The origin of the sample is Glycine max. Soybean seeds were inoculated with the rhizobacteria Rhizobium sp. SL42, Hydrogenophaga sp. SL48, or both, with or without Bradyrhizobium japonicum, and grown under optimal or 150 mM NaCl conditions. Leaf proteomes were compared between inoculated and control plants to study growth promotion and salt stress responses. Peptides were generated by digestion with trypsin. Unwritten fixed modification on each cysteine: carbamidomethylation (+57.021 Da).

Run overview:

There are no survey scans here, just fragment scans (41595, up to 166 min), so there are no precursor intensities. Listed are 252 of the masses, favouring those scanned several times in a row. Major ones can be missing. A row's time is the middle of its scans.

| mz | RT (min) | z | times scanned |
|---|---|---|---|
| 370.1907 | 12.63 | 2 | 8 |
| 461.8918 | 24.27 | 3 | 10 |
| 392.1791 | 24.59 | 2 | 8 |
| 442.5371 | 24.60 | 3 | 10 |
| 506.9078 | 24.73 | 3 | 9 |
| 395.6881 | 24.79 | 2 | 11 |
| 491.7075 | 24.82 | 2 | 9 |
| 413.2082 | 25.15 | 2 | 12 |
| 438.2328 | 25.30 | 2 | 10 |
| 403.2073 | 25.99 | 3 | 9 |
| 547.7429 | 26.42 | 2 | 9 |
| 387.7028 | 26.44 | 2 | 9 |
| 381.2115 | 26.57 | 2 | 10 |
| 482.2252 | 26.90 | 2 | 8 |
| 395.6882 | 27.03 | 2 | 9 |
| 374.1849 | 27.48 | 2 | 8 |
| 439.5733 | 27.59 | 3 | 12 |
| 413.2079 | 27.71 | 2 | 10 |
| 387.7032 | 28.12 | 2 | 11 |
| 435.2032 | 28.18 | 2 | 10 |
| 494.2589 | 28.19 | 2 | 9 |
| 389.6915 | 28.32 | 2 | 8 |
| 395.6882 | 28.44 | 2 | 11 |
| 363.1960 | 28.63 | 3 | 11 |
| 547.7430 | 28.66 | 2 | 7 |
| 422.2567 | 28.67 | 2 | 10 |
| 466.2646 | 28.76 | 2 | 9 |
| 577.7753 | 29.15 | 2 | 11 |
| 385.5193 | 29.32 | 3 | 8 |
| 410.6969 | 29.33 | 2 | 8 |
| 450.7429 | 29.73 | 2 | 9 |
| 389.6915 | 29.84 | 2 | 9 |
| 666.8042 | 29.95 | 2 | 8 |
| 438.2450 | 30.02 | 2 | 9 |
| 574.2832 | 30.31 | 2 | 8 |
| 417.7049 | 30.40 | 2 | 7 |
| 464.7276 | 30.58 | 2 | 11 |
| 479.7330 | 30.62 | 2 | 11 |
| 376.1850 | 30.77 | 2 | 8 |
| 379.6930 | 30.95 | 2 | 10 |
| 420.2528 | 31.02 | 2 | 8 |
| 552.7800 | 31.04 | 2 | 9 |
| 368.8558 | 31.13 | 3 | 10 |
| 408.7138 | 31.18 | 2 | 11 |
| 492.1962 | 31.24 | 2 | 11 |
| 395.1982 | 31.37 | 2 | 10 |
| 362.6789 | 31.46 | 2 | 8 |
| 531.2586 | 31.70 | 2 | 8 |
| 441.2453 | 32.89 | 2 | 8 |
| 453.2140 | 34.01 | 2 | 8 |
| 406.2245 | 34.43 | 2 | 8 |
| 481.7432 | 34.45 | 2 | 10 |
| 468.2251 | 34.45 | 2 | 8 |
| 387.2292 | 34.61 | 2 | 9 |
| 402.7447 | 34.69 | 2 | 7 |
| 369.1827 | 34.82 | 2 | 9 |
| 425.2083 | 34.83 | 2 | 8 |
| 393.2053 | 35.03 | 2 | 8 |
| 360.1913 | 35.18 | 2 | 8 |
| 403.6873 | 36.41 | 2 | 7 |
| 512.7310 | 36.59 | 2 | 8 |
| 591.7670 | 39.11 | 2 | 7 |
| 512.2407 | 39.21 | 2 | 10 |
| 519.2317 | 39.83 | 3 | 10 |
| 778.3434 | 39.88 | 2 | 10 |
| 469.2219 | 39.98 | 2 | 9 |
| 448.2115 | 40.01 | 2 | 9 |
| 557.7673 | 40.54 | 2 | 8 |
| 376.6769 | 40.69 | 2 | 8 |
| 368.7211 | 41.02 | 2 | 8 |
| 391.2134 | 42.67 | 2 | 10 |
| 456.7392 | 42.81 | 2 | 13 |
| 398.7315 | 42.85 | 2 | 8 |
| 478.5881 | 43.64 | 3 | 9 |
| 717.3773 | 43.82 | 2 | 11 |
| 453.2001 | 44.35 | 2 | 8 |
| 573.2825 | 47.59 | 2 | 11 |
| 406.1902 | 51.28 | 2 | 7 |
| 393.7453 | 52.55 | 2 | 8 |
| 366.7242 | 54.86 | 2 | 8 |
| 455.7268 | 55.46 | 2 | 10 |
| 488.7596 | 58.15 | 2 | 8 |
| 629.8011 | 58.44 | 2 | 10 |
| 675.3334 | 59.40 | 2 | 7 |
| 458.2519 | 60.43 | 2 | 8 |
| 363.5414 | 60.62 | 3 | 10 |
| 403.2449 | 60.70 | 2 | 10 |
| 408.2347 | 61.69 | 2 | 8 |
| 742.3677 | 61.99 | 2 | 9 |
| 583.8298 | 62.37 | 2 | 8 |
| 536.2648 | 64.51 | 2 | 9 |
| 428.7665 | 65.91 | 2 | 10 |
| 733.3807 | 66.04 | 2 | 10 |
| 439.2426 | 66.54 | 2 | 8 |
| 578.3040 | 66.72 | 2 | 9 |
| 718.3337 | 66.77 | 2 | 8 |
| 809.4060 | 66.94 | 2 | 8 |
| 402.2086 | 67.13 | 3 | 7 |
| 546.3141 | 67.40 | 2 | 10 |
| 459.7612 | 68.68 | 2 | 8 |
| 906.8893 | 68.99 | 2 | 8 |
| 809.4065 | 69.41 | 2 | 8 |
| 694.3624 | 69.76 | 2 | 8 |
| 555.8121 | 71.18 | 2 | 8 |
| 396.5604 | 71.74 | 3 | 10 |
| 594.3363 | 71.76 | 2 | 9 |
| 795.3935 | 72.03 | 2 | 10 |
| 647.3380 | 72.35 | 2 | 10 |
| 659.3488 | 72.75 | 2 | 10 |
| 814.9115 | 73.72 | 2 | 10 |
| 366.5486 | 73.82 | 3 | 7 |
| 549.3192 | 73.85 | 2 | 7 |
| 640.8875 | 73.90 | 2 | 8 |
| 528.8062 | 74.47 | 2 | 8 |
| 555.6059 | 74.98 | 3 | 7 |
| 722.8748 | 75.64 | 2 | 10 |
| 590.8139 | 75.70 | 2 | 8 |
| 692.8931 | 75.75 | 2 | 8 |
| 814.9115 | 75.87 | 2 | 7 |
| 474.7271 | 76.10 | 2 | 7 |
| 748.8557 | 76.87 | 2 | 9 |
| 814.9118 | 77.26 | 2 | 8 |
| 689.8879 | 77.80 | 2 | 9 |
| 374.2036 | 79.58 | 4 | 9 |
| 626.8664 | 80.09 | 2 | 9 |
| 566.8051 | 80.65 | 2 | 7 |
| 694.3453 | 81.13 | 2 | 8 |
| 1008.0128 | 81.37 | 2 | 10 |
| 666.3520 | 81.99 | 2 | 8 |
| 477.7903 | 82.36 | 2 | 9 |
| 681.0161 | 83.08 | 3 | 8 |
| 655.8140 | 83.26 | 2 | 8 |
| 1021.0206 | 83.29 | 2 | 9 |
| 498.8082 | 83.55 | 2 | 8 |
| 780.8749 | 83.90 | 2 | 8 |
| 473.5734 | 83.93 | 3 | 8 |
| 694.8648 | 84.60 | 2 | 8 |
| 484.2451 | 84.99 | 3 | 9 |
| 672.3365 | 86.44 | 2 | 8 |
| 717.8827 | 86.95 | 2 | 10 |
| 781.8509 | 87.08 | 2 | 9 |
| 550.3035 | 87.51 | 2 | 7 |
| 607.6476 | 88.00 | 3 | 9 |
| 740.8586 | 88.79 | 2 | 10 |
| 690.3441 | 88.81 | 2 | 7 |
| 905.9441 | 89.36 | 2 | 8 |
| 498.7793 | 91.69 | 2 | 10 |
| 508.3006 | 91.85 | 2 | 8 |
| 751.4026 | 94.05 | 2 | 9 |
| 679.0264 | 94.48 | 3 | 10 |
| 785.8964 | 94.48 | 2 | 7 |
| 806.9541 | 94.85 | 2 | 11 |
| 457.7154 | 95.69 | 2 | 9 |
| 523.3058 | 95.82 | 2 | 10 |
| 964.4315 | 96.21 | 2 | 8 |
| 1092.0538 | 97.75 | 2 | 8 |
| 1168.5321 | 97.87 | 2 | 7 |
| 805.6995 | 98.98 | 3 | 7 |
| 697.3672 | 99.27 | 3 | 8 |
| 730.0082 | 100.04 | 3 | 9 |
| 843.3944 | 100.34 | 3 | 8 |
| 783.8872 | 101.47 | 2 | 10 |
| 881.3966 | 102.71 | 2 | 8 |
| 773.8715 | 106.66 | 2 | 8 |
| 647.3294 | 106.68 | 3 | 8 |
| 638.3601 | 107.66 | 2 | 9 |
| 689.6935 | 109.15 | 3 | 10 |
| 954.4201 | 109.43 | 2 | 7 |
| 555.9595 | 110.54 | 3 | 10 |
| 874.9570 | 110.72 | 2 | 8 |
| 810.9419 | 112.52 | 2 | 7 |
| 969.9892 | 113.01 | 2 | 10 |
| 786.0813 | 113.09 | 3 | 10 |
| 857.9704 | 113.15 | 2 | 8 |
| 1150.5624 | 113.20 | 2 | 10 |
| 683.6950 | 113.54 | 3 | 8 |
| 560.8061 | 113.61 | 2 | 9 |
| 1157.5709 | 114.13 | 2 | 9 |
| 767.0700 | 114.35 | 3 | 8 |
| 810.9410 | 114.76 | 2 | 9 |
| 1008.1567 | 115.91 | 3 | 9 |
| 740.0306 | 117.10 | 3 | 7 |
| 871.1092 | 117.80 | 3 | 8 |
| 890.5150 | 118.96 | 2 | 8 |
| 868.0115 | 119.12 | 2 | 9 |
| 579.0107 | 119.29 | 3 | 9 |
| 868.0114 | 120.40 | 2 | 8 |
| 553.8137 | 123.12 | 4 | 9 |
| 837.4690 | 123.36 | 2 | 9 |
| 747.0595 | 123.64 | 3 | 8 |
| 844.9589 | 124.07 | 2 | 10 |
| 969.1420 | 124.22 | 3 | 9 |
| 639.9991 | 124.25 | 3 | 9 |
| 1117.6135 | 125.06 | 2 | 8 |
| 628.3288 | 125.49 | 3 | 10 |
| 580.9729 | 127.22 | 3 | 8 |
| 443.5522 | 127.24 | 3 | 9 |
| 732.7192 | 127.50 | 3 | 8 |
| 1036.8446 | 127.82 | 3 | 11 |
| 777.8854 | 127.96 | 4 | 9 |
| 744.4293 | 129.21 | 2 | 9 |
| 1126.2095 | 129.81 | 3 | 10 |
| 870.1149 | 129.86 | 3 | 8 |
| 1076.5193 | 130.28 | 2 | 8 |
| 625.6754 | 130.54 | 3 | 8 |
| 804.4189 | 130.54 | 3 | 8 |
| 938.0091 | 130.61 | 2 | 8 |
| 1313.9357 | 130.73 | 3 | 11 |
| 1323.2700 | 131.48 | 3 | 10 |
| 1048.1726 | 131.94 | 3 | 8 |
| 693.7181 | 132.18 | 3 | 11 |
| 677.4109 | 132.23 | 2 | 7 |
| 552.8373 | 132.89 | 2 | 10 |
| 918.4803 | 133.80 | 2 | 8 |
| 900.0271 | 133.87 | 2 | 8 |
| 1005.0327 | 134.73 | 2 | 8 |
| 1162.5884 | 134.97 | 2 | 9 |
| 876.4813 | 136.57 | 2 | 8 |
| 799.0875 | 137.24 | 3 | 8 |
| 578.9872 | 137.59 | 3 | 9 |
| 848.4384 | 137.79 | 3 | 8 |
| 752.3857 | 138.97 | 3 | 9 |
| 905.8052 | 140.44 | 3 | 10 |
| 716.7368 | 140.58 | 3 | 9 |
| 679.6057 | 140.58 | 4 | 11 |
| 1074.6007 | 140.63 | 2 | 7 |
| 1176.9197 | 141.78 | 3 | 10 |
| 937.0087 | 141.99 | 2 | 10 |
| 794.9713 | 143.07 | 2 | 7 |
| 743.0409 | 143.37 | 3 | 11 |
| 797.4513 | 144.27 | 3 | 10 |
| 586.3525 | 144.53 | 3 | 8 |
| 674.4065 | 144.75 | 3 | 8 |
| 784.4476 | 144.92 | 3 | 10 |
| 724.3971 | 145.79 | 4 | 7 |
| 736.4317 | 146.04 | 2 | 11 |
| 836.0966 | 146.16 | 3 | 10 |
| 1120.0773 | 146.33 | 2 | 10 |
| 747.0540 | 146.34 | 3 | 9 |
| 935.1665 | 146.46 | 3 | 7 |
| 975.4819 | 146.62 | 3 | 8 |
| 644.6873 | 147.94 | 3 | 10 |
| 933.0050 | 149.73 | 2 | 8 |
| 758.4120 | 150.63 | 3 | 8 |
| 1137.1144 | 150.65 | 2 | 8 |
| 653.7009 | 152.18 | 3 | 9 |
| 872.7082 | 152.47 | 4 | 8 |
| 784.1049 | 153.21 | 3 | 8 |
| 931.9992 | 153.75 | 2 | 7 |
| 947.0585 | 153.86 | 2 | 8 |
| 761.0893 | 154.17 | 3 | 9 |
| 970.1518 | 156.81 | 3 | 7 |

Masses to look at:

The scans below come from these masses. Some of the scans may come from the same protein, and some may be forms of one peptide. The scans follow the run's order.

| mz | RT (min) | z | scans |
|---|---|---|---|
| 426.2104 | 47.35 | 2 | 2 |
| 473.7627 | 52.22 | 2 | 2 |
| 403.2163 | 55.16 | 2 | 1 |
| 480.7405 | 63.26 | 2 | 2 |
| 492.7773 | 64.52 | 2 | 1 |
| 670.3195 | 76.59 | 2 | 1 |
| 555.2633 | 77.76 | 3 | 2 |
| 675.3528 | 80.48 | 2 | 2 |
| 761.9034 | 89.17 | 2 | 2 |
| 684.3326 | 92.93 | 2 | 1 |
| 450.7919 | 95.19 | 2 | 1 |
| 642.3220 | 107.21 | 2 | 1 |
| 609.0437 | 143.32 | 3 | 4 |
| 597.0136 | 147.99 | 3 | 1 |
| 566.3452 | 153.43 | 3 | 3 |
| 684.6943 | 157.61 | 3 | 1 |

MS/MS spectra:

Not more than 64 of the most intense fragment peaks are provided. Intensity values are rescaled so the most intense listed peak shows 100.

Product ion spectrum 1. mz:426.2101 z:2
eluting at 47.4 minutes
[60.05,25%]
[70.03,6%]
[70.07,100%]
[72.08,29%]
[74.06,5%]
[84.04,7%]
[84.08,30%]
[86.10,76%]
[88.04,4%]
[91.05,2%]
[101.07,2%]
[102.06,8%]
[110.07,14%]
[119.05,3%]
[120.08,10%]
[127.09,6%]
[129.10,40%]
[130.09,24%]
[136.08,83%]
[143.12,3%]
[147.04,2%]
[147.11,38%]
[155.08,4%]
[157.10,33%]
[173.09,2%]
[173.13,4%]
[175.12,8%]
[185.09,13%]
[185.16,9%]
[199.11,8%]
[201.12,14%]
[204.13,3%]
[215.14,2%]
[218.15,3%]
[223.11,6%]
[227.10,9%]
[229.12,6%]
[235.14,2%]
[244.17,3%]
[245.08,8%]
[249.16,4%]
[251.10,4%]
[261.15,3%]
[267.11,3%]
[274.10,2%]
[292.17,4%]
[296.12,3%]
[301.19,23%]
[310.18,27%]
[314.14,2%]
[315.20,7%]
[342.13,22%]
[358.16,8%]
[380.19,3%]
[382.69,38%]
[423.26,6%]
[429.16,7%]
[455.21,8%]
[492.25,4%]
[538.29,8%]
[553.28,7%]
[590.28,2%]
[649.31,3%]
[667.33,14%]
Annotated peaks: 60.05 a1; 70.07 imm P; 84.04 imm E-H2O; 84.08 imm K-NH3; 86.10 imm L/I; 88.04 imm D; 102.06 imm E; 129.10 y1-H2O; 130.09 y1-NH3; 136.08 imm Y; 147.11 y1; 157.10 a2; 185.09 b2; 199.11 internal PE-CO; 201.12 internal DI-CO; 227.10 internal PE; 229.12 internal DI; 245.08 internal ED; 292.17 y2-H2O; 296.12 b3-H2O; 310.18 y2; 314.14 b3; 342.13 internal PED; 358.16 internal EDI; 382.69 y6++; 423.26 y3; 429.16 b4; 455.21 internal PEDI; 538.29 y4; 649.31 y5-H2O; 667.33 y5
Top hit: SPEDIYK
ID confidence: 0.99
Other possibilities: n/a
From: 26S proteasome non-ATPase regulatory subunit 2 homolog (LOC100777078, I1LS70)

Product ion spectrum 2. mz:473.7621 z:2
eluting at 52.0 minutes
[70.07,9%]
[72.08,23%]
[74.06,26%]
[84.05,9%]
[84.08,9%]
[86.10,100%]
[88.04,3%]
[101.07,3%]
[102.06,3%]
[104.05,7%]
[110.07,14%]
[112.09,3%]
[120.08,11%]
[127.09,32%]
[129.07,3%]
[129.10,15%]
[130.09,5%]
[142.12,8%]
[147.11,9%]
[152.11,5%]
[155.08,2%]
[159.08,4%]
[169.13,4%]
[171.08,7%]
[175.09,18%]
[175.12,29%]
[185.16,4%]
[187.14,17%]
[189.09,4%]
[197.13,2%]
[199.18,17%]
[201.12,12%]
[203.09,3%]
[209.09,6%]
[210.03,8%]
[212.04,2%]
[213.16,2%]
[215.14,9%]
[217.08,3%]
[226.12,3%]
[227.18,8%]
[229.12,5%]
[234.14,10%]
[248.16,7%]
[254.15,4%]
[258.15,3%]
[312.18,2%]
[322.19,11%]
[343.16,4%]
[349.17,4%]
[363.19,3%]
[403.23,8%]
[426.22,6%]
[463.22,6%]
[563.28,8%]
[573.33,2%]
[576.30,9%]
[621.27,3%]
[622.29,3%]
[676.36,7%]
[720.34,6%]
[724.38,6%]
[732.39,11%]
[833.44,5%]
Annotated peaks: 72.08 imm V; 74.06 imm T; 84.08 imm K-NH3; 86.10 imm L/I; 88.04 imm D; 129.10 y1-H2O; 130.09 y1-NH3; 147.11 y1; 187.14 a2; 197.13 b2-H2O; 215.14 b2; 234.14 y2; 254.15 b3-H2O; 258.15 internal TGV; 343.16 internal LND; 349.17 y3; 463.22 y4; 576.30 y5; 732.39 y7; 833.44 y8
Top hit: LTGVLNDSK
ID confidence: 0.98
Other possibilities: n/a
From: 26S proteasome non-ATPase regulatory subunit 2 homolog (LOC100777078, I1LS70)

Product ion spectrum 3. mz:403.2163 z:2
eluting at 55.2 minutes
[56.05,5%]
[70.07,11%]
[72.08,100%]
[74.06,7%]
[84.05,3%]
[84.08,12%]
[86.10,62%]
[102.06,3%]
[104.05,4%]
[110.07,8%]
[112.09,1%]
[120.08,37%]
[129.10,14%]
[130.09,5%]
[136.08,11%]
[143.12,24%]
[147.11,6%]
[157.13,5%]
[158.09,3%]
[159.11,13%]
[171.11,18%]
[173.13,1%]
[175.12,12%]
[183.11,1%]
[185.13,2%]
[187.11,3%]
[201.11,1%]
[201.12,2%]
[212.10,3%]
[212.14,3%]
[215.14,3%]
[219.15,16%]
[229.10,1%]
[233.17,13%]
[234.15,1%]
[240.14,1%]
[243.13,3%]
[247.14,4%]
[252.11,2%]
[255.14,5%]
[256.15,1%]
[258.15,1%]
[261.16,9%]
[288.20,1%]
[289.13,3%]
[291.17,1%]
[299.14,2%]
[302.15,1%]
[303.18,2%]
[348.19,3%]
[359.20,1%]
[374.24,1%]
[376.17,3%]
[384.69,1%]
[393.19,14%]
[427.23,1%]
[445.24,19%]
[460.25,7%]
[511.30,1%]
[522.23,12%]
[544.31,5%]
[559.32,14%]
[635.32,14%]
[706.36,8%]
Annotated peaks: 72.08 imm V; 84.05 imm E-H2O; 86.10 imm L/I; 102.06 imm E; 104.05 imm M; 112.09 imm R-NH3; 143.12 a2; 157.13 internal AL-CO; 158.09 y1-NH3; 171.11 b2; 175.12 y1; 185.13 internal AL; 215.14 internal LE-CO; 243.13 internal LE; 289.13 y2-NH3; 376.17 y3-NH3; 393.19 y3; 522.23 y4; 635.32 y5; 706.36 y6
Top hit: VALESMR
ID confidence: 0.98
Other possibilities: n/a
From: 26S proteasome non-ATPase regulatory subunit 2 homolog (LOC100777078, I1LS70)
Another precursor seems to contribute: IFVPGGSK (2+, m/z 402.73): 147.11 y1; 234.15 y2; 261.16 b2; 291.17 y3; 348.19 y4; 445.24 y5; 544.31 y6

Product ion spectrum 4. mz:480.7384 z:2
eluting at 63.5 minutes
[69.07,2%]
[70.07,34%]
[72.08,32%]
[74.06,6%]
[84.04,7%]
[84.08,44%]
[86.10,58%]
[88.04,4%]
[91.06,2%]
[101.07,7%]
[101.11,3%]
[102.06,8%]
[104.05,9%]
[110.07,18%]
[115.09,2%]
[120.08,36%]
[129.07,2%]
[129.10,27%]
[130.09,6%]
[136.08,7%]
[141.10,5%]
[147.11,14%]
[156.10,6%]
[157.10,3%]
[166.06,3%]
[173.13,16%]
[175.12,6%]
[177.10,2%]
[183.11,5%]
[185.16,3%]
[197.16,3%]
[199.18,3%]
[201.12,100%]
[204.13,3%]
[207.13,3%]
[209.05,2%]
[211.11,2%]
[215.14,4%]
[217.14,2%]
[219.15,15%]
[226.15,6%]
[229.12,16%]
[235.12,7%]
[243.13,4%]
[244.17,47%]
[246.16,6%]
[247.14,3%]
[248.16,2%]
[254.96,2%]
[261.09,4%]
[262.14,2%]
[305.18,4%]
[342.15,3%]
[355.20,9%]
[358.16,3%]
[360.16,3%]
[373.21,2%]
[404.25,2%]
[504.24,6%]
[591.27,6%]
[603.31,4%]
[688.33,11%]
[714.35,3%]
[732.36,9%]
Annotated peaks: 70.07 imm P; 72.08 imm V; 84.04 imm E-H2O; 84.08 imm K-NH3; 86.10 imm L/I; 88.04 a1; 101.11 imm K; 102.06 imm E; 104.05 imm M; 129.10 y1-H2O; 130.09 y1-NH3; 147.11 y1; 201.12 a2; 211.11 b2-H2O; 215.14 internal IE-CO; 226.15 y2-H2O; 229.12 b2; 243.13 internal IE; 244.17 y2; 261.09 internal ME; 342.15 internal EVM-H2O; 355.20 y3-H2O; 358.16 b3; 360.16 internal EVM; 373.21 y3; 504.24 y4; 603.31 y5; 714.35 y6-H2O; 732.36 y6
Top hit: DIEVMEPK
ID confidence: 0.99
Other possibilities: n/a
From: 26S proteasome non-ATPase regulatory subunit 2 homolog (LOC100777078, I1LS70)

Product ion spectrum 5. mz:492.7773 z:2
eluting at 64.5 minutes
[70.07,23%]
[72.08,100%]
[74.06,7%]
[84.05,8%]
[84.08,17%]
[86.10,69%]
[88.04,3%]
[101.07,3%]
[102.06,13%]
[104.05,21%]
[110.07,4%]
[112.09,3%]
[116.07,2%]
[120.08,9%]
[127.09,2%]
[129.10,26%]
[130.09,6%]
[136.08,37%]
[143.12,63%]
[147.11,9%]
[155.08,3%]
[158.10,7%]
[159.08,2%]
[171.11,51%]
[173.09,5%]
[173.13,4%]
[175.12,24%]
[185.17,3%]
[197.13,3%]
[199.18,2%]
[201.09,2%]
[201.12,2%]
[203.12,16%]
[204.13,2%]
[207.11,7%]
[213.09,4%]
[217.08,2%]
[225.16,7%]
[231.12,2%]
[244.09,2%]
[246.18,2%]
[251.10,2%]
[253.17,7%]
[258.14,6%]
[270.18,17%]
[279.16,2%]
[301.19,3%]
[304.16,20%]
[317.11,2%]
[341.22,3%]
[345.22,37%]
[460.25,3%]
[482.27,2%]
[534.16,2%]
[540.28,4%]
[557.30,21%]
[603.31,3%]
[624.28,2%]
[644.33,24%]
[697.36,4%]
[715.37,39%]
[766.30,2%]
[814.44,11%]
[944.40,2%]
Annotated peaks: 70.07 imm P; 72.08 imm V; 86.10 imm L/I; 88.04 imm D; 112.09 imm R-NH3; 143.12 a2; 159.08 internal AS; 171.11 b2; 175.12 y1; 213.09 internal PD; 258.14 internal VAS; 270.18 b3; 279.16 y5++; 341.22 b4; 345.22 y3; 460.25 y4; 540.28 y5-NH3; 557.30 y5; 644.33 y6; 715.37 y7; 814.44 y8
Top hit: GLVASPDGIR
ID confidence: 0.99
Other possibilities: n/a
From: Porphobilinogen deaminase, chloroplastic (LOC100812733, K7LSL2)

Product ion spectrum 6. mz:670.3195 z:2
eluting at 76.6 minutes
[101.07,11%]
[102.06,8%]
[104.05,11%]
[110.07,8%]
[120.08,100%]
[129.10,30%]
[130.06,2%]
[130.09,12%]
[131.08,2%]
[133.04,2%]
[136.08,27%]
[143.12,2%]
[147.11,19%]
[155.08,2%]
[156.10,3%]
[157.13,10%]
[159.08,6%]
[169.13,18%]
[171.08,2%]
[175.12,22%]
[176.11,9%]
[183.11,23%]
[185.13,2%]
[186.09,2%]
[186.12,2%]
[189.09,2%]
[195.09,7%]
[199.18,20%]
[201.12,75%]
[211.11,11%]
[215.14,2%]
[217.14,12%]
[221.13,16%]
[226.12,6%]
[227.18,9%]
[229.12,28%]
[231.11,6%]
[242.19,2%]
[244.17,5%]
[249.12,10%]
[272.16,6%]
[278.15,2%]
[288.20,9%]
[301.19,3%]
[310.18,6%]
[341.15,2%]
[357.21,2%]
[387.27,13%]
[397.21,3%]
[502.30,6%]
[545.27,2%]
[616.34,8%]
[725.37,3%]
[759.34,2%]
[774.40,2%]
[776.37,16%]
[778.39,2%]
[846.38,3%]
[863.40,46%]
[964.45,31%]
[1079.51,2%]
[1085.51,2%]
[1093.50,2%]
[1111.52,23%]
Annotated peaks: 102.06 a1; 120.08 imm F; 133.04 imm C(cam); 171.08 internal TS-H2O; 175.12 y1; 189.09 internal TS; 201.12 a2; 211.11 b2-H2O; 221.13 internal FT-CO; 229.12 b2; 231.11 internal FT-H2O; 249.12 internal FT; 288.20 y2; 387.27 y3; 502.30 y4; 616.34 y5; 759.34 y6-NH3; 776.37 y6; 846.38 y7-NH3; 863.40 y7; 964.45 y8; 1093.50 y9-H2O; 1111.52 y9
Top hit: EVFTSCNDVLR
ID confidence: 0.99
Other possibilities: n/a
From: 26S proteasome non-ATPase regulatory subunit 2 homolog (LOC100777078, I1LS70)

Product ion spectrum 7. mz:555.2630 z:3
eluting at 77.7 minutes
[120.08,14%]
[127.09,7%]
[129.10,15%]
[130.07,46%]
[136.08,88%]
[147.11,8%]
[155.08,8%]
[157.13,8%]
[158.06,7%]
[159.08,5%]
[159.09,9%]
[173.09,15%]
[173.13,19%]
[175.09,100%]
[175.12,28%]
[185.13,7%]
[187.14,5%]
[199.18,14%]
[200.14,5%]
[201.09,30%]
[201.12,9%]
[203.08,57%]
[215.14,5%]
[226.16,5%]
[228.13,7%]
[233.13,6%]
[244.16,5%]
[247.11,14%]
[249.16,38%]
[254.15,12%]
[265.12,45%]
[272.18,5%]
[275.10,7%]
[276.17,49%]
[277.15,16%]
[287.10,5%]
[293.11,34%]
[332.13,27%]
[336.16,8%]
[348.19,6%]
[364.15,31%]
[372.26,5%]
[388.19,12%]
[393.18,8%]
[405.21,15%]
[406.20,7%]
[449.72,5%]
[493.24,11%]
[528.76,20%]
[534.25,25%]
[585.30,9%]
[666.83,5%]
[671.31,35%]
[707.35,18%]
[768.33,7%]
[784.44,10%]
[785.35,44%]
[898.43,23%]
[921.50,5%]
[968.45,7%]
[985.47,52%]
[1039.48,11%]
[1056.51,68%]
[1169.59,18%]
Annotated peaks: 136.08 imm Y; 157.13 internal LA-CO; 159.08 internal AS; 173.09 internal AE-CO; 173.13 internal SL-CO; 175.09 a2; 175.12 y1; 185.13 internal LA; 200.14 internal LN-CO; 201.09 internal AE; 201.12 internal SL; 203.08 b2; 228.13 internal LN; 265.12 internal EY-CO; 275.10 internal EY-H2O; 276.17 y2; 293.11 internal EY; 332.13 b3; 336.16 y5++; 348.19 internal YLA; 364.15 internal AEY; 388.19 y3-NH3; 393.18 y6++; 405.21 y3; 449.72 y7++; 493.24 y8++; 528.76 y9++; 534.25 y4; 585.30 y10++; 666.83 y11++; 671.31 y5; 768.33 y6-NH3; 785.35 y6; 898.43 y7; 968.45 y8-NH3; 985.47 y8; 1039.48 y9-NH3; 1056.51 y9; 1169.59 y10
Top hit: MAEYLASLNHEETR
ID confidence: 0.99
Other possibilities: n/a
From: Porphobilinogen deaminase, chloroplastic (LOC100812733, K7LSL2)

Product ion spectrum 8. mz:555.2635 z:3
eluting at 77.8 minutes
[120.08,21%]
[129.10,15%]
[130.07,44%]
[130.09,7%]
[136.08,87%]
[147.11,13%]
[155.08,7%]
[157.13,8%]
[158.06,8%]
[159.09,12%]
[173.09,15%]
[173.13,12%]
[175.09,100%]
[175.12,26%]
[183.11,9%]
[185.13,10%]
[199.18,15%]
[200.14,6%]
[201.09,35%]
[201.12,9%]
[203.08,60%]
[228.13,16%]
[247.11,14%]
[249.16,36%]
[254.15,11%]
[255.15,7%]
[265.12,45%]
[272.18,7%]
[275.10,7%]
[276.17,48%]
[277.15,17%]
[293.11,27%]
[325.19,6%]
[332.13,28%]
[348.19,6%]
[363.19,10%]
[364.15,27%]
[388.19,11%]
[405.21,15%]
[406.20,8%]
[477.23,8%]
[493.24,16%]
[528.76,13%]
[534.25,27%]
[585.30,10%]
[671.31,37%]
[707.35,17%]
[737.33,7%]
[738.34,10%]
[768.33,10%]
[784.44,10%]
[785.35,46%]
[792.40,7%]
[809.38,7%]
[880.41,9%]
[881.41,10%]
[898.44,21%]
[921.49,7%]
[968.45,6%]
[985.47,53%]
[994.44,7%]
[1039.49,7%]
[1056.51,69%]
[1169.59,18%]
The same precursor as scan 7 and at about the same time. Recurring here: scan 7's y6, y7, y8, y8++, y9, y9++, y10 and y10++.
Annotated peaks: 136.08 imm Y; 157.13 internal LA-CO; 173.09 internal AE-CO; 173.13 internal SL-CO; 175.09 a2; 175.12 y1; 183.11 internal SL-H2O; 185.13 internal LA; 200.14 internal LN-CO; 201.09 internal AE; 201.12 internal SL; 203.08 b2; 228.13 internal LN; 249.16 internal YL-CO; 265.12 internal EY-CO; 275.10 internal EY-H2O; 276.17 y2; 277.15 internal YL; 293.11 internal EY; 332.13 b3; 348.19 internal YLA; 364.15 internal AEY; 405.21 y3; 477.23 internal AEYL; 493.24 y8++; 528.76 y9++; 534.25 y4; 585.30 y10++; 671.31 y5; 768.33 y6-NH3; 785.35 y6; 881.41 y7-NH3; 898.44 y7; 985.47 y8; 1039.49 y9-NH3; 1056.51 y9; 1169.59 y10
Top hit: MAEYLASLNHEETR
ID confidence: 0.99
Other possibilities: n/a
From: Porphobilinogen deaminase, chloroplastic (LOC100812733, K7LSL2)

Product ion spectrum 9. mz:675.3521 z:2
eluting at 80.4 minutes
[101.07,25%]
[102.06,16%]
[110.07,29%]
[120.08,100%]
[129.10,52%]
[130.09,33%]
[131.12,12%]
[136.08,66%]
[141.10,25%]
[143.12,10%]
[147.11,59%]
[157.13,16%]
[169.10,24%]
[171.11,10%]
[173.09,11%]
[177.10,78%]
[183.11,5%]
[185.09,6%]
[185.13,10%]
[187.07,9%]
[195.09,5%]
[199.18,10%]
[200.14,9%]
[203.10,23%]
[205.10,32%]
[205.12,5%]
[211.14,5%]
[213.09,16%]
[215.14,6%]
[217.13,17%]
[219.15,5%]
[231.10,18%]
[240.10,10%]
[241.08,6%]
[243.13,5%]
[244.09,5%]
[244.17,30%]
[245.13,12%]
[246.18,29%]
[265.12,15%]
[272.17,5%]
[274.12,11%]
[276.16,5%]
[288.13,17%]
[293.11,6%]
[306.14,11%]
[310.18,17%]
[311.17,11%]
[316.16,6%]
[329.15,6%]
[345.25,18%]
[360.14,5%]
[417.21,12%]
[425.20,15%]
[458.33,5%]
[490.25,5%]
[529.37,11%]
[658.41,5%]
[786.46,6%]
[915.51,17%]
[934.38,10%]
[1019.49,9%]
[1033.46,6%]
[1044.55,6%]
Annotated peaks: 101.07 imm Q; 102.06 imm E; 120.08 imm F; 129.10 y1-H2O; 130.09 y1-NH3; 147.11 y1; 177.10 a2; 205.10 b2; 246.18 y2; 288.13 b3-H2O; 306.14 b3; 329.15 internal QEA; 345.25 y3; 360.14 internal TEE; 458.33 y4; 529.37 y5; 658.41 y6; 786.46 y7; 915.51 y8; 1044.55 y9
Top hit: GFTEEQEALVVK
ID confidence: 0.99
Other possibilities: n/a
From: Anaerobic nitrite reductase Hb1 (HB1, I1LJI1)

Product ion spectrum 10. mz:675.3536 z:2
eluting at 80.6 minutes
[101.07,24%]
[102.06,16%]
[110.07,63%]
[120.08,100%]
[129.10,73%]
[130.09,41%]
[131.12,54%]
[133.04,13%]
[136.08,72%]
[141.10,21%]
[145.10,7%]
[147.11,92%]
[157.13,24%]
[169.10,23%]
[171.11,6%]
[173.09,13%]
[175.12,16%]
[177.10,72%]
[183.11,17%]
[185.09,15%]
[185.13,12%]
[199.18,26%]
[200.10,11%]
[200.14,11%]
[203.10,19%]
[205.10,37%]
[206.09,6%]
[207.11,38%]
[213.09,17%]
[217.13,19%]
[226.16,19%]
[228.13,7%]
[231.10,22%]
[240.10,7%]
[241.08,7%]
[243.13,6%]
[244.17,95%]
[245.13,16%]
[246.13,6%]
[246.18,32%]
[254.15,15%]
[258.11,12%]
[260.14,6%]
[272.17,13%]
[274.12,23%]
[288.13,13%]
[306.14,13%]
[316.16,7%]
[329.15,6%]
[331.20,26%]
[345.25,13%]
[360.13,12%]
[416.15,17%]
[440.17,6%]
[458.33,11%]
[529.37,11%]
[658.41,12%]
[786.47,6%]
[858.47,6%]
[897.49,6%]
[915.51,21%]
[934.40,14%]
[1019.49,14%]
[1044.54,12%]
Same precursor as scan 9 and at about the same time. The peaks in common include scan 9's y2, y3, y4, y5, y6, y7, y8 and y9.
Annotated peaks: 101.07 imm Q; 102.06 imm E; 120.08 imm F; 129.10 y1-H2O; 130.09 y1-NH3; 147.11 y1; 177.10 a2; 205.10 b2; 246.18 y2; 288.13 b3-H2O; 306.14 b3; 329.15 internal QEA; 345.25 y3; 458.33 y4; 529.37 y5; 658.41 y6; 786.47 y7; 897.49 y8-H2O; 915.51 y8; 1044.54 y9
Top hit: GFTEEQEALVVK
ID confidence: 0.99
Other possibilities: n/a
From: Anaerobic nitrite reductase Hb1 (HB1, I1LJI1)

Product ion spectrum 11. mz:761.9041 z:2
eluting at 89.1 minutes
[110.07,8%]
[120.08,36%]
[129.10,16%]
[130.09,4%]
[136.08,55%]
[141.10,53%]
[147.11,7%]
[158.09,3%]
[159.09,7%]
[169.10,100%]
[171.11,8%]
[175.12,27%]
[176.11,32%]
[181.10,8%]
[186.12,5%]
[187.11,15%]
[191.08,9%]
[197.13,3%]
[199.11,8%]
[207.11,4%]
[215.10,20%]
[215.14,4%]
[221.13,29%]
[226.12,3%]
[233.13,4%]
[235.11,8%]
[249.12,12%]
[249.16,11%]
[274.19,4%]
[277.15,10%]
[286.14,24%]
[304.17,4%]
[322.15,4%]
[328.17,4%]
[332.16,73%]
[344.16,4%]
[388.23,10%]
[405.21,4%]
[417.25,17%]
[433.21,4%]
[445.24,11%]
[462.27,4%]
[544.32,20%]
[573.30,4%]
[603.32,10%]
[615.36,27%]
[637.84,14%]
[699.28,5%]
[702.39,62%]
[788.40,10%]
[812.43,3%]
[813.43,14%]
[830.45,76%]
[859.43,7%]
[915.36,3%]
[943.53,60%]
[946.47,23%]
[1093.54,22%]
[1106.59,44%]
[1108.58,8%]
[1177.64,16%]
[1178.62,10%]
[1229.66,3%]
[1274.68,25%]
Annotated peaks: 120.08 imm F; 136.08 imm Y; 141.10 internal PA-CO; 158.09 y1-NH3; 169.10 internal PA; 171.11 internal TP-CO; 175.12 y1; 181.10 internal TP-H2O; 199.11 internal TP; 207.11 internal AY-CO; 221.13 a2; 235.11 internal AY; 249.12 b2; 249.16 internal YL-CO; 274.19 y2; 277.15 internal YL; 328.17 b3-H2O; 332.16 internal PAY; 344.16 internal QSAG; 388.23 y3; 405.21 internal YLQ; 433.21 internal TPAY; 445.24 internal PAYL; 544.32 y5; 573.30 internal PAYLQ; 615.36 y6; 637.84 y12++; 702.39 y7; 812.43 y8-H2O; 830.45 y8; 943.53 y9; 1106.59 y10; 1177.64 y11; 1274.68 y12
Top hit: FTPAYLQSAGVNVR
ID confidence: 0.99
Other possibilities: n/a
From: Sugar phosphate transporter domain-containing protein (LOC100804563, I1KCF1)

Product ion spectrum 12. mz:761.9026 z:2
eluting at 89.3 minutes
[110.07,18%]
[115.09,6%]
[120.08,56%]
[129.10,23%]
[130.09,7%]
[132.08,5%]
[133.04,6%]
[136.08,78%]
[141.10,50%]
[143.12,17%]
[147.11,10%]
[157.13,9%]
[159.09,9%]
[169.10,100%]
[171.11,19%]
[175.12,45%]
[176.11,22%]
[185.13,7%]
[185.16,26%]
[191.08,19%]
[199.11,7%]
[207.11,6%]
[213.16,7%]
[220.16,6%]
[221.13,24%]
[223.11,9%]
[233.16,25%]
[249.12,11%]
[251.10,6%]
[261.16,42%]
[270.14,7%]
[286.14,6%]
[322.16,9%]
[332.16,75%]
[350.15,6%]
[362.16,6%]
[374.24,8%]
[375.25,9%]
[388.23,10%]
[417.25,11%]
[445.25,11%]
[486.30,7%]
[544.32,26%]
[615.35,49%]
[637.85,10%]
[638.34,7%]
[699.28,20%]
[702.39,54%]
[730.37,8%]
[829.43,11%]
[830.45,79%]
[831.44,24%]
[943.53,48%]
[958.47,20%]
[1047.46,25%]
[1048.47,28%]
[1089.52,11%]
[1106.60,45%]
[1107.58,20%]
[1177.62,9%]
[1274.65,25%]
Same precursor as scan 11 and at about the same time. The peaks in common include scan 11's y5, y6, y7, y8, y9, y10, y11 and y12++.
Annotated peaks: 120.08 imm F; 136.08 imm Y; 141.10 internal PA-CO; 169.10 internal PA; 171.11 internal TP-CO; 175.12 y1; 199.11 internal TP; 221.13 a2; 249.12 b2; 270.14 internal TPA; 332.16 internal PAY; 388.23 y3; 445.25 internal PAYL; 544.32 y5; 615.35 y6; 637.85 y12++; 702.39 y7; 830.45 y8; 943.53 y9; 1106.60 y10; 1177.62 y11
Top hit: FTPAYLQSAGVNVR
ID confidence: 0.99
Other possibilities: n/a
From: Sugar phosphate transporter domain-containing protein (LOC100804563, I1KCF1)

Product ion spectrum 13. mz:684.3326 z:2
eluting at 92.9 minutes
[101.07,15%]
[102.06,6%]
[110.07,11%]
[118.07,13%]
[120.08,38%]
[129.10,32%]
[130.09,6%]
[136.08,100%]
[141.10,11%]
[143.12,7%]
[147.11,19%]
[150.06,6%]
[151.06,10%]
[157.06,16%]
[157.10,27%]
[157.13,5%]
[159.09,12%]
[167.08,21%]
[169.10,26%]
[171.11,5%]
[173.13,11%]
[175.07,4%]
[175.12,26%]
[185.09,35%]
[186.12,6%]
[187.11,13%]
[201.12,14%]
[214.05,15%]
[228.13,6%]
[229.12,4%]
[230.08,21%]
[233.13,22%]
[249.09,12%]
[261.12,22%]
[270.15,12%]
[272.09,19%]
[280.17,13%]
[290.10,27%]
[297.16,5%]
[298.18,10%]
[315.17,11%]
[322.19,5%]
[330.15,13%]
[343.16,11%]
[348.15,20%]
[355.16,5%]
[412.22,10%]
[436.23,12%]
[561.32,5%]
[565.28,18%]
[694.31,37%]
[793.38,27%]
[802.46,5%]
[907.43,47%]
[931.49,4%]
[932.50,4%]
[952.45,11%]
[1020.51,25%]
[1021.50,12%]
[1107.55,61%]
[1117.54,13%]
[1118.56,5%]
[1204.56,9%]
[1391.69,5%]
Annotated peaks: 102.06 imm E; 120.08 imm F; 136.08 imm Y; 157.10 internal PS-CO; 167.08 internal PS-H2O; 173.13 internal SL-CO; 175.12 y1; 185.09 internal PS; 201.12 internal SL; 228.13 internal LN; 229.12 internal VE; 233.13 a2; 261.12 b2; 280.17 internal PSL-H2O; 297.16 internal SLN-H2O; 298.18 internal PSL; 315.17 internal SLN; 322.19 y2; 330.15 b3-H2O; 343.16 internal NVE; 348.15 b3; 412.22 internal PSLN; 436.23 y3; 565.28 y4; 694.31 y5; 793.38 y6; 907.43 y7; 1020.51 y8; 1107.55 y9
Top hit: YPSLNVEENFR
ID confidence: 0.99
Other possibilities: n/a
From: Porphobilinogen deaminase, chloroplastic (LOC100812733, K7LSL2)

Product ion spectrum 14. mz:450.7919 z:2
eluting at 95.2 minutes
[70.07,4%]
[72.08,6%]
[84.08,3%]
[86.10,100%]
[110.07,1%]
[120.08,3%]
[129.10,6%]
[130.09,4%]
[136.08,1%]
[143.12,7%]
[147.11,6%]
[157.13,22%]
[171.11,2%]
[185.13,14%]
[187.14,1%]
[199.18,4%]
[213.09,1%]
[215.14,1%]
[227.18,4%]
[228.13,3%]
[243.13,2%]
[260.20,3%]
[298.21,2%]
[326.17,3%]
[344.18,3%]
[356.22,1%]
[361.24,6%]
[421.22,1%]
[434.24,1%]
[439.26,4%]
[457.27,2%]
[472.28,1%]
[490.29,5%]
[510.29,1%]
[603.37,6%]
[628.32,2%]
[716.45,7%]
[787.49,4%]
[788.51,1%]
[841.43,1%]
Annotated peaks: 84.08 imm K-NH3; 86.10 imm L/I; 129.10 y1-H2O; 130.09 y1-NH3; 147.11 y1; 157.13 a2; 185.13 b2; 187.14 internal TI-CO; 199.18 internal LL-CO; 215.14 internal TI; 227.18 internal LL; 243.13 internal LE; 260.20 y2; 298.21 b3; 326.17 internal LET-H2O; 344.18 internal LET; 361.24 y3; 457.27 internal LLET; 472.28 y4-H2O; 490.29 y4; 603.37 y5; 716.45 y6; 787.49 y7
Top hit: LALLETIK
ID confidence: 0.99
Other possibilities: n/a
From: Anaerobic nitrite reductase Hb1 (HB1, I1LJI1)

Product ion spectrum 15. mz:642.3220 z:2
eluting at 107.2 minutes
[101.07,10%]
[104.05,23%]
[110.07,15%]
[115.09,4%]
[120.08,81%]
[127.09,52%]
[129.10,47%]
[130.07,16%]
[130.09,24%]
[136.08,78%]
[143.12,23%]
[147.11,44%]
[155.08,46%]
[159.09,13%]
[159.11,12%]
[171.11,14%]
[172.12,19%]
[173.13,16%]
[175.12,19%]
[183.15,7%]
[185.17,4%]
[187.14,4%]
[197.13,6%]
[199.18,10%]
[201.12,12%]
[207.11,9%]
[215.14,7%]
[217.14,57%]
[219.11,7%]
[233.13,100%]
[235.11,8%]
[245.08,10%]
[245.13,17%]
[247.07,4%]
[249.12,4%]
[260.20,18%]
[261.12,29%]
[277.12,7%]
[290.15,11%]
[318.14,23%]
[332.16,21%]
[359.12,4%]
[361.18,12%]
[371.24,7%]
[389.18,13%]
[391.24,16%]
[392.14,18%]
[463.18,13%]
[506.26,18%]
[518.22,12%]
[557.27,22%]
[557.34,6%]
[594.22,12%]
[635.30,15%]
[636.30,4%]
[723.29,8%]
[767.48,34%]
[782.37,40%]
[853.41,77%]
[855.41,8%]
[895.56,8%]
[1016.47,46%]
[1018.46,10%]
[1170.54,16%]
Annotated peaks: 104.05 imm M; 120.08 imm F; 127.09 internal GP-CO; 129.10 y1-H2O; 130.09 y1-NH3; 136.08 imm Y; 143.12 a2; 147.11 y1; 155.08 internal GP; 171.11 b2; 207.11 internal YA-CO; 217.14 internal MI-CO; 219.11 internal AF; 233.13 internal PY-CO; 235.11 internal YA; 245.08 internal ED; 245.13 internal MI; 247.07 internal DM; 249.12 internal FE-CO; 260.20 y2; 261.12 internal PY; 277.12 internal FE; 318.14 internal GPY; 332.16 internal PYA; 389.18 internal GPYA; 391.24 y3; 392.14 internal FED; 463.18 internal AFED; 506.26 y4; 557.27 y9++; 635.30 y5; 723.29 internal PYAFED; 782.37 y6; 853.41 y7; 1016.47 y8; 1170.54 y10
Top hit: IGPYAFEDMIK
ID confidence: 0.99
Other possibilities: n/a
From: Porphobilinogen deaminase, chloroplastic (LOC100812733, K7LSL2)

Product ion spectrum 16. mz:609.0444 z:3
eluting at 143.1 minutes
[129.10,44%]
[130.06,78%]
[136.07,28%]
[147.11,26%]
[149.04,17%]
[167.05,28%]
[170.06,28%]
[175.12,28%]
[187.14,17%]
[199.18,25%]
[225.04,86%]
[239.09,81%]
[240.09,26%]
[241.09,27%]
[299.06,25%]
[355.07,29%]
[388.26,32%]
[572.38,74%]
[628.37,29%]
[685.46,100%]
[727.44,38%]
Annotated peaks: 129.10 y1-H2O; 147.11 y1; 388.26 y4; 572.38 y6; 628.37 b6; 685.46 y7; 727.44 b7
Top hit: KLSEGIVQATLLALAGLK
ID confidence: 0.90
Other possibilities: n/a
From: Porphobilinogen deaminase, chloroplastic (LOC100812733, K7LSL2)

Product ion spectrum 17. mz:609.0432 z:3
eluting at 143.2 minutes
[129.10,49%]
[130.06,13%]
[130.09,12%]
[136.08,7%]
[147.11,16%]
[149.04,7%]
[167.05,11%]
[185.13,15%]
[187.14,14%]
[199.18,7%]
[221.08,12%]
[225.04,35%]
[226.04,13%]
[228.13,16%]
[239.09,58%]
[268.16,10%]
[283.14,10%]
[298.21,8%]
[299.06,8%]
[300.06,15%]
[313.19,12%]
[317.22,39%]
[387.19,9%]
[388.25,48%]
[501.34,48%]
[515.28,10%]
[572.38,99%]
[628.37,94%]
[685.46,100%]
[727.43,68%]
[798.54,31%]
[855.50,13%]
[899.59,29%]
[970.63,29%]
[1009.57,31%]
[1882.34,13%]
Same precursor as scan 16 and at about the same time. Recurring here: that scan's b6, b7, y1, y4, y6 and y7.
Annotated peaks: 129.10 y1-H2O; 130.09 y1-NH3; 147.11 y1; 185.13 internal LA; 228.13 internal VQ; 298.21 internal LLA; 313.19 internal ALAG; 317.22 y3; 387.19 internal LSEG; 388.25 y4; 501.34 y5; 515.28 b5; 572.38 y6; 628.37 b6; 685.46 y7; 727.43 b7; 798.54 y8; 855.50 b8; 899.59 y9; 970.63 y10; 1009.57 b10-H2O
Top hit: KLSEGIVQATLLALAGLK
ID confidence: 0.99
Other possibilities: n/a
From: Porphobilinogen deaminase, chloroplastic (LOC100812733, K7LSL2)

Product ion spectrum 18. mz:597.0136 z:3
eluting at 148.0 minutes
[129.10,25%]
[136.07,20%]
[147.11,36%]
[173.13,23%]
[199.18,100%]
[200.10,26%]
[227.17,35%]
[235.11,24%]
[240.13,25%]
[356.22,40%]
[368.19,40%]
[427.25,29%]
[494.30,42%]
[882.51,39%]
Annotated peaks: 129.10 y1-H2O; 147.11 y1; 199.18 a2; 200.10 internal AQ; 227.17 b2; 235.11 internal FS; 240.13 internal APA; 356.22 b3; 368.19 internal PAAQ; 427.25 internal LEIA; 494.30 y4
Top hit: ILEIAPAAQQLFSFLK
ID confidence: 0.90
Other possibilities: n/a
From: Anaerobic nitrite reductase Hb1 (HB1, I1LJI1)

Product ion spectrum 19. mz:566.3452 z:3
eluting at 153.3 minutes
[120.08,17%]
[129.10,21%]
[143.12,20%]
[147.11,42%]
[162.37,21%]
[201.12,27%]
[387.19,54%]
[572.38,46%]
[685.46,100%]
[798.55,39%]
Compared with scan 17, this peptide measures about 128.09 Da lighter. Recurring here: scan 17's y1, y6, y7 and y8. Moved by the same mass: that scan's b5 to 387.19 (b4 here).
Annotated peaks: 129.10 y1-H2O; 147.11 y1; 201.12 b2; 387.19 b4; 572.38 y6; 685.46 y7; 798.55 y8
Top hit: LSEGIVQATLLALAGLK
ID confidence: 0.90
Other possibilities: n/a
From: Porphobilinogen deaminase, chloroplastic (LOC100812733, K7LSL2)

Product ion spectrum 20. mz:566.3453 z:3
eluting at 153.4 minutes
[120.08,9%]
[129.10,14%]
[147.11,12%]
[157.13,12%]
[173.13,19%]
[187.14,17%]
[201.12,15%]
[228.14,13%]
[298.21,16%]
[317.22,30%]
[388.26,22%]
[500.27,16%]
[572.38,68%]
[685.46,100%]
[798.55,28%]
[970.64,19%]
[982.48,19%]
The same precursor as scan 19 and at about the same time. Recurring here: scan 19's b2, y1, y6, y7 and y8.
Annotated peaks: 129.10 y1-H2O; 147.11 y1; 173.13 a2; 201.12 b2; 228.14 internal VQ; 298.21 internal LLA; 317.22 y3; 388.26 y4; 500.27 b5; 572.38 y6; 685.46 y7; 798.55 y8; 970.64 y10
Top hit: LSEGIVQATLLALAGLK
ID confidence: 0.99
Other possibilities: n/a
From: Porphobilinogen deaminase, chloroplastic (LOC100812733, K7LSL2)

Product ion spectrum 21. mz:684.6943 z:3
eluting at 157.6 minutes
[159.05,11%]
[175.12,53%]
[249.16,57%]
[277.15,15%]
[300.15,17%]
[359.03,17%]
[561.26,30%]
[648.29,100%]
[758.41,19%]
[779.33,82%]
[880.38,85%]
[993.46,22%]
Annotated peaks: 175.12 y1; 249.16 a2; 277.15 b2; 300.15 internal LAD; 561.26 y5; 648.29 y6; 758.41 b7-H2O; 779.33 y7; 880.38 y8; 993.46 y9
Top hit: YLADILSVLALTMSAEGER
ID confidence: 0.90
Other possibilities: n/a
From: 26S proteasome non-ATPase regulatory subunit 2 homolog (LOC100777078, I1LS70)

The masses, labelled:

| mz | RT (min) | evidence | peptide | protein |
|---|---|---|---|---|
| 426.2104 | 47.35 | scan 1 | SPEDIYK | 26S proteasome non-ATPase regulatory subunit 2 homolog (I1LS70) |
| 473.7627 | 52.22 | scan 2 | LTGVLNDSK | 26S proteasome non-ATPase regulatory subunit 2 homolog (I1LS70) |
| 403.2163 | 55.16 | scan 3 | VALESMR | 26S proteasome non-ATPase regulatory subunit 2 homolog (I1LS70) |
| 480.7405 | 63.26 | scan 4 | DIEVMEPK | 26S proteasome non-ATPase regulatory subunit 2 homolog (I1LS70) |
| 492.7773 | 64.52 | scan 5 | GLVASPDGIR | Porphobilinogen deaminase, chloroplastic (K7LSL2) |
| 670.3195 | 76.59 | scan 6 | EVFTSCNDVLR | 26S proteasome non-ATPase regulatory subunit 2 homolog (I1LS70) |
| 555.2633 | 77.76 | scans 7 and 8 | MAEYLASLNHEETR | Porphobilinogen deaminase, chloroplastic (K7LSL2) |
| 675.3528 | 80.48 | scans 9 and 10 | GFTEEQEALVVK | HB1 |
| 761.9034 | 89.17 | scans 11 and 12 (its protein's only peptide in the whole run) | FTPAYLQSAGVNVR | Sugar phosphate transporter domain-containing protein (I1KCF1) (rests on one peptide) |
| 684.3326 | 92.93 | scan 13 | YPSLNVEENFR | Porphobilinogen deaminase, chloroplastic (K7LSL2) |
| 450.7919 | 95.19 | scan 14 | LALLETIK | HB1 |
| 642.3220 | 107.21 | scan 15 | IGPYAFEDMIK | Porphobilinogen deaminase, chloroplastic (K7LSL2) |
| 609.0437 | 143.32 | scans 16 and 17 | KLSEGIVQATLLALAGLK | Porphobilinogen deaminase, chloroplastic (K7LSL2) |
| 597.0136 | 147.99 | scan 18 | ILEIAPAAQQLFSFLK | HB1 |
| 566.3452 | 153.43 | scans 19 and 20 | LSEGIVQATLLALAGLK | Porphobilinogen deaminase, chloroplastic (K7LSL2) |
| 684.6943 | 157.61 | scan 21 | YLADILSVLALTMSAEGER | 26S proteasome non-ATPase regulatory subunit 2 homolog (I1LS70) |

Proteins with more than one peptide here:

- Scans 1, 2, 3, 4, 6 and 21: 6 peptides of 26S proteasome non-ATPase regulatory subunit 2 homolog (LOC100777078, I1LS70). These scans cover residues 60-66, 108-126, 268-278, 328-342 and 500-508 of its 885 residues.
- Scans 5, 7, 8, 13, 15, 16, 17, 19 and 20: 6 peptides of Porphobilinogen deaminase, chloroplastic (LOC100812733, K7LSL2). These scans cover residues 181-191, 200-217, 254-267, 304-313 and 320-330 of its 350 residues.
- Scans 9, 10, 14 and 18: 3 peptides of Anaerobic nitrite reductase Hb1 (HB1, I1LJI1). These scans cover residues 5-16, 36-51 and 116-123 of its 157 residues.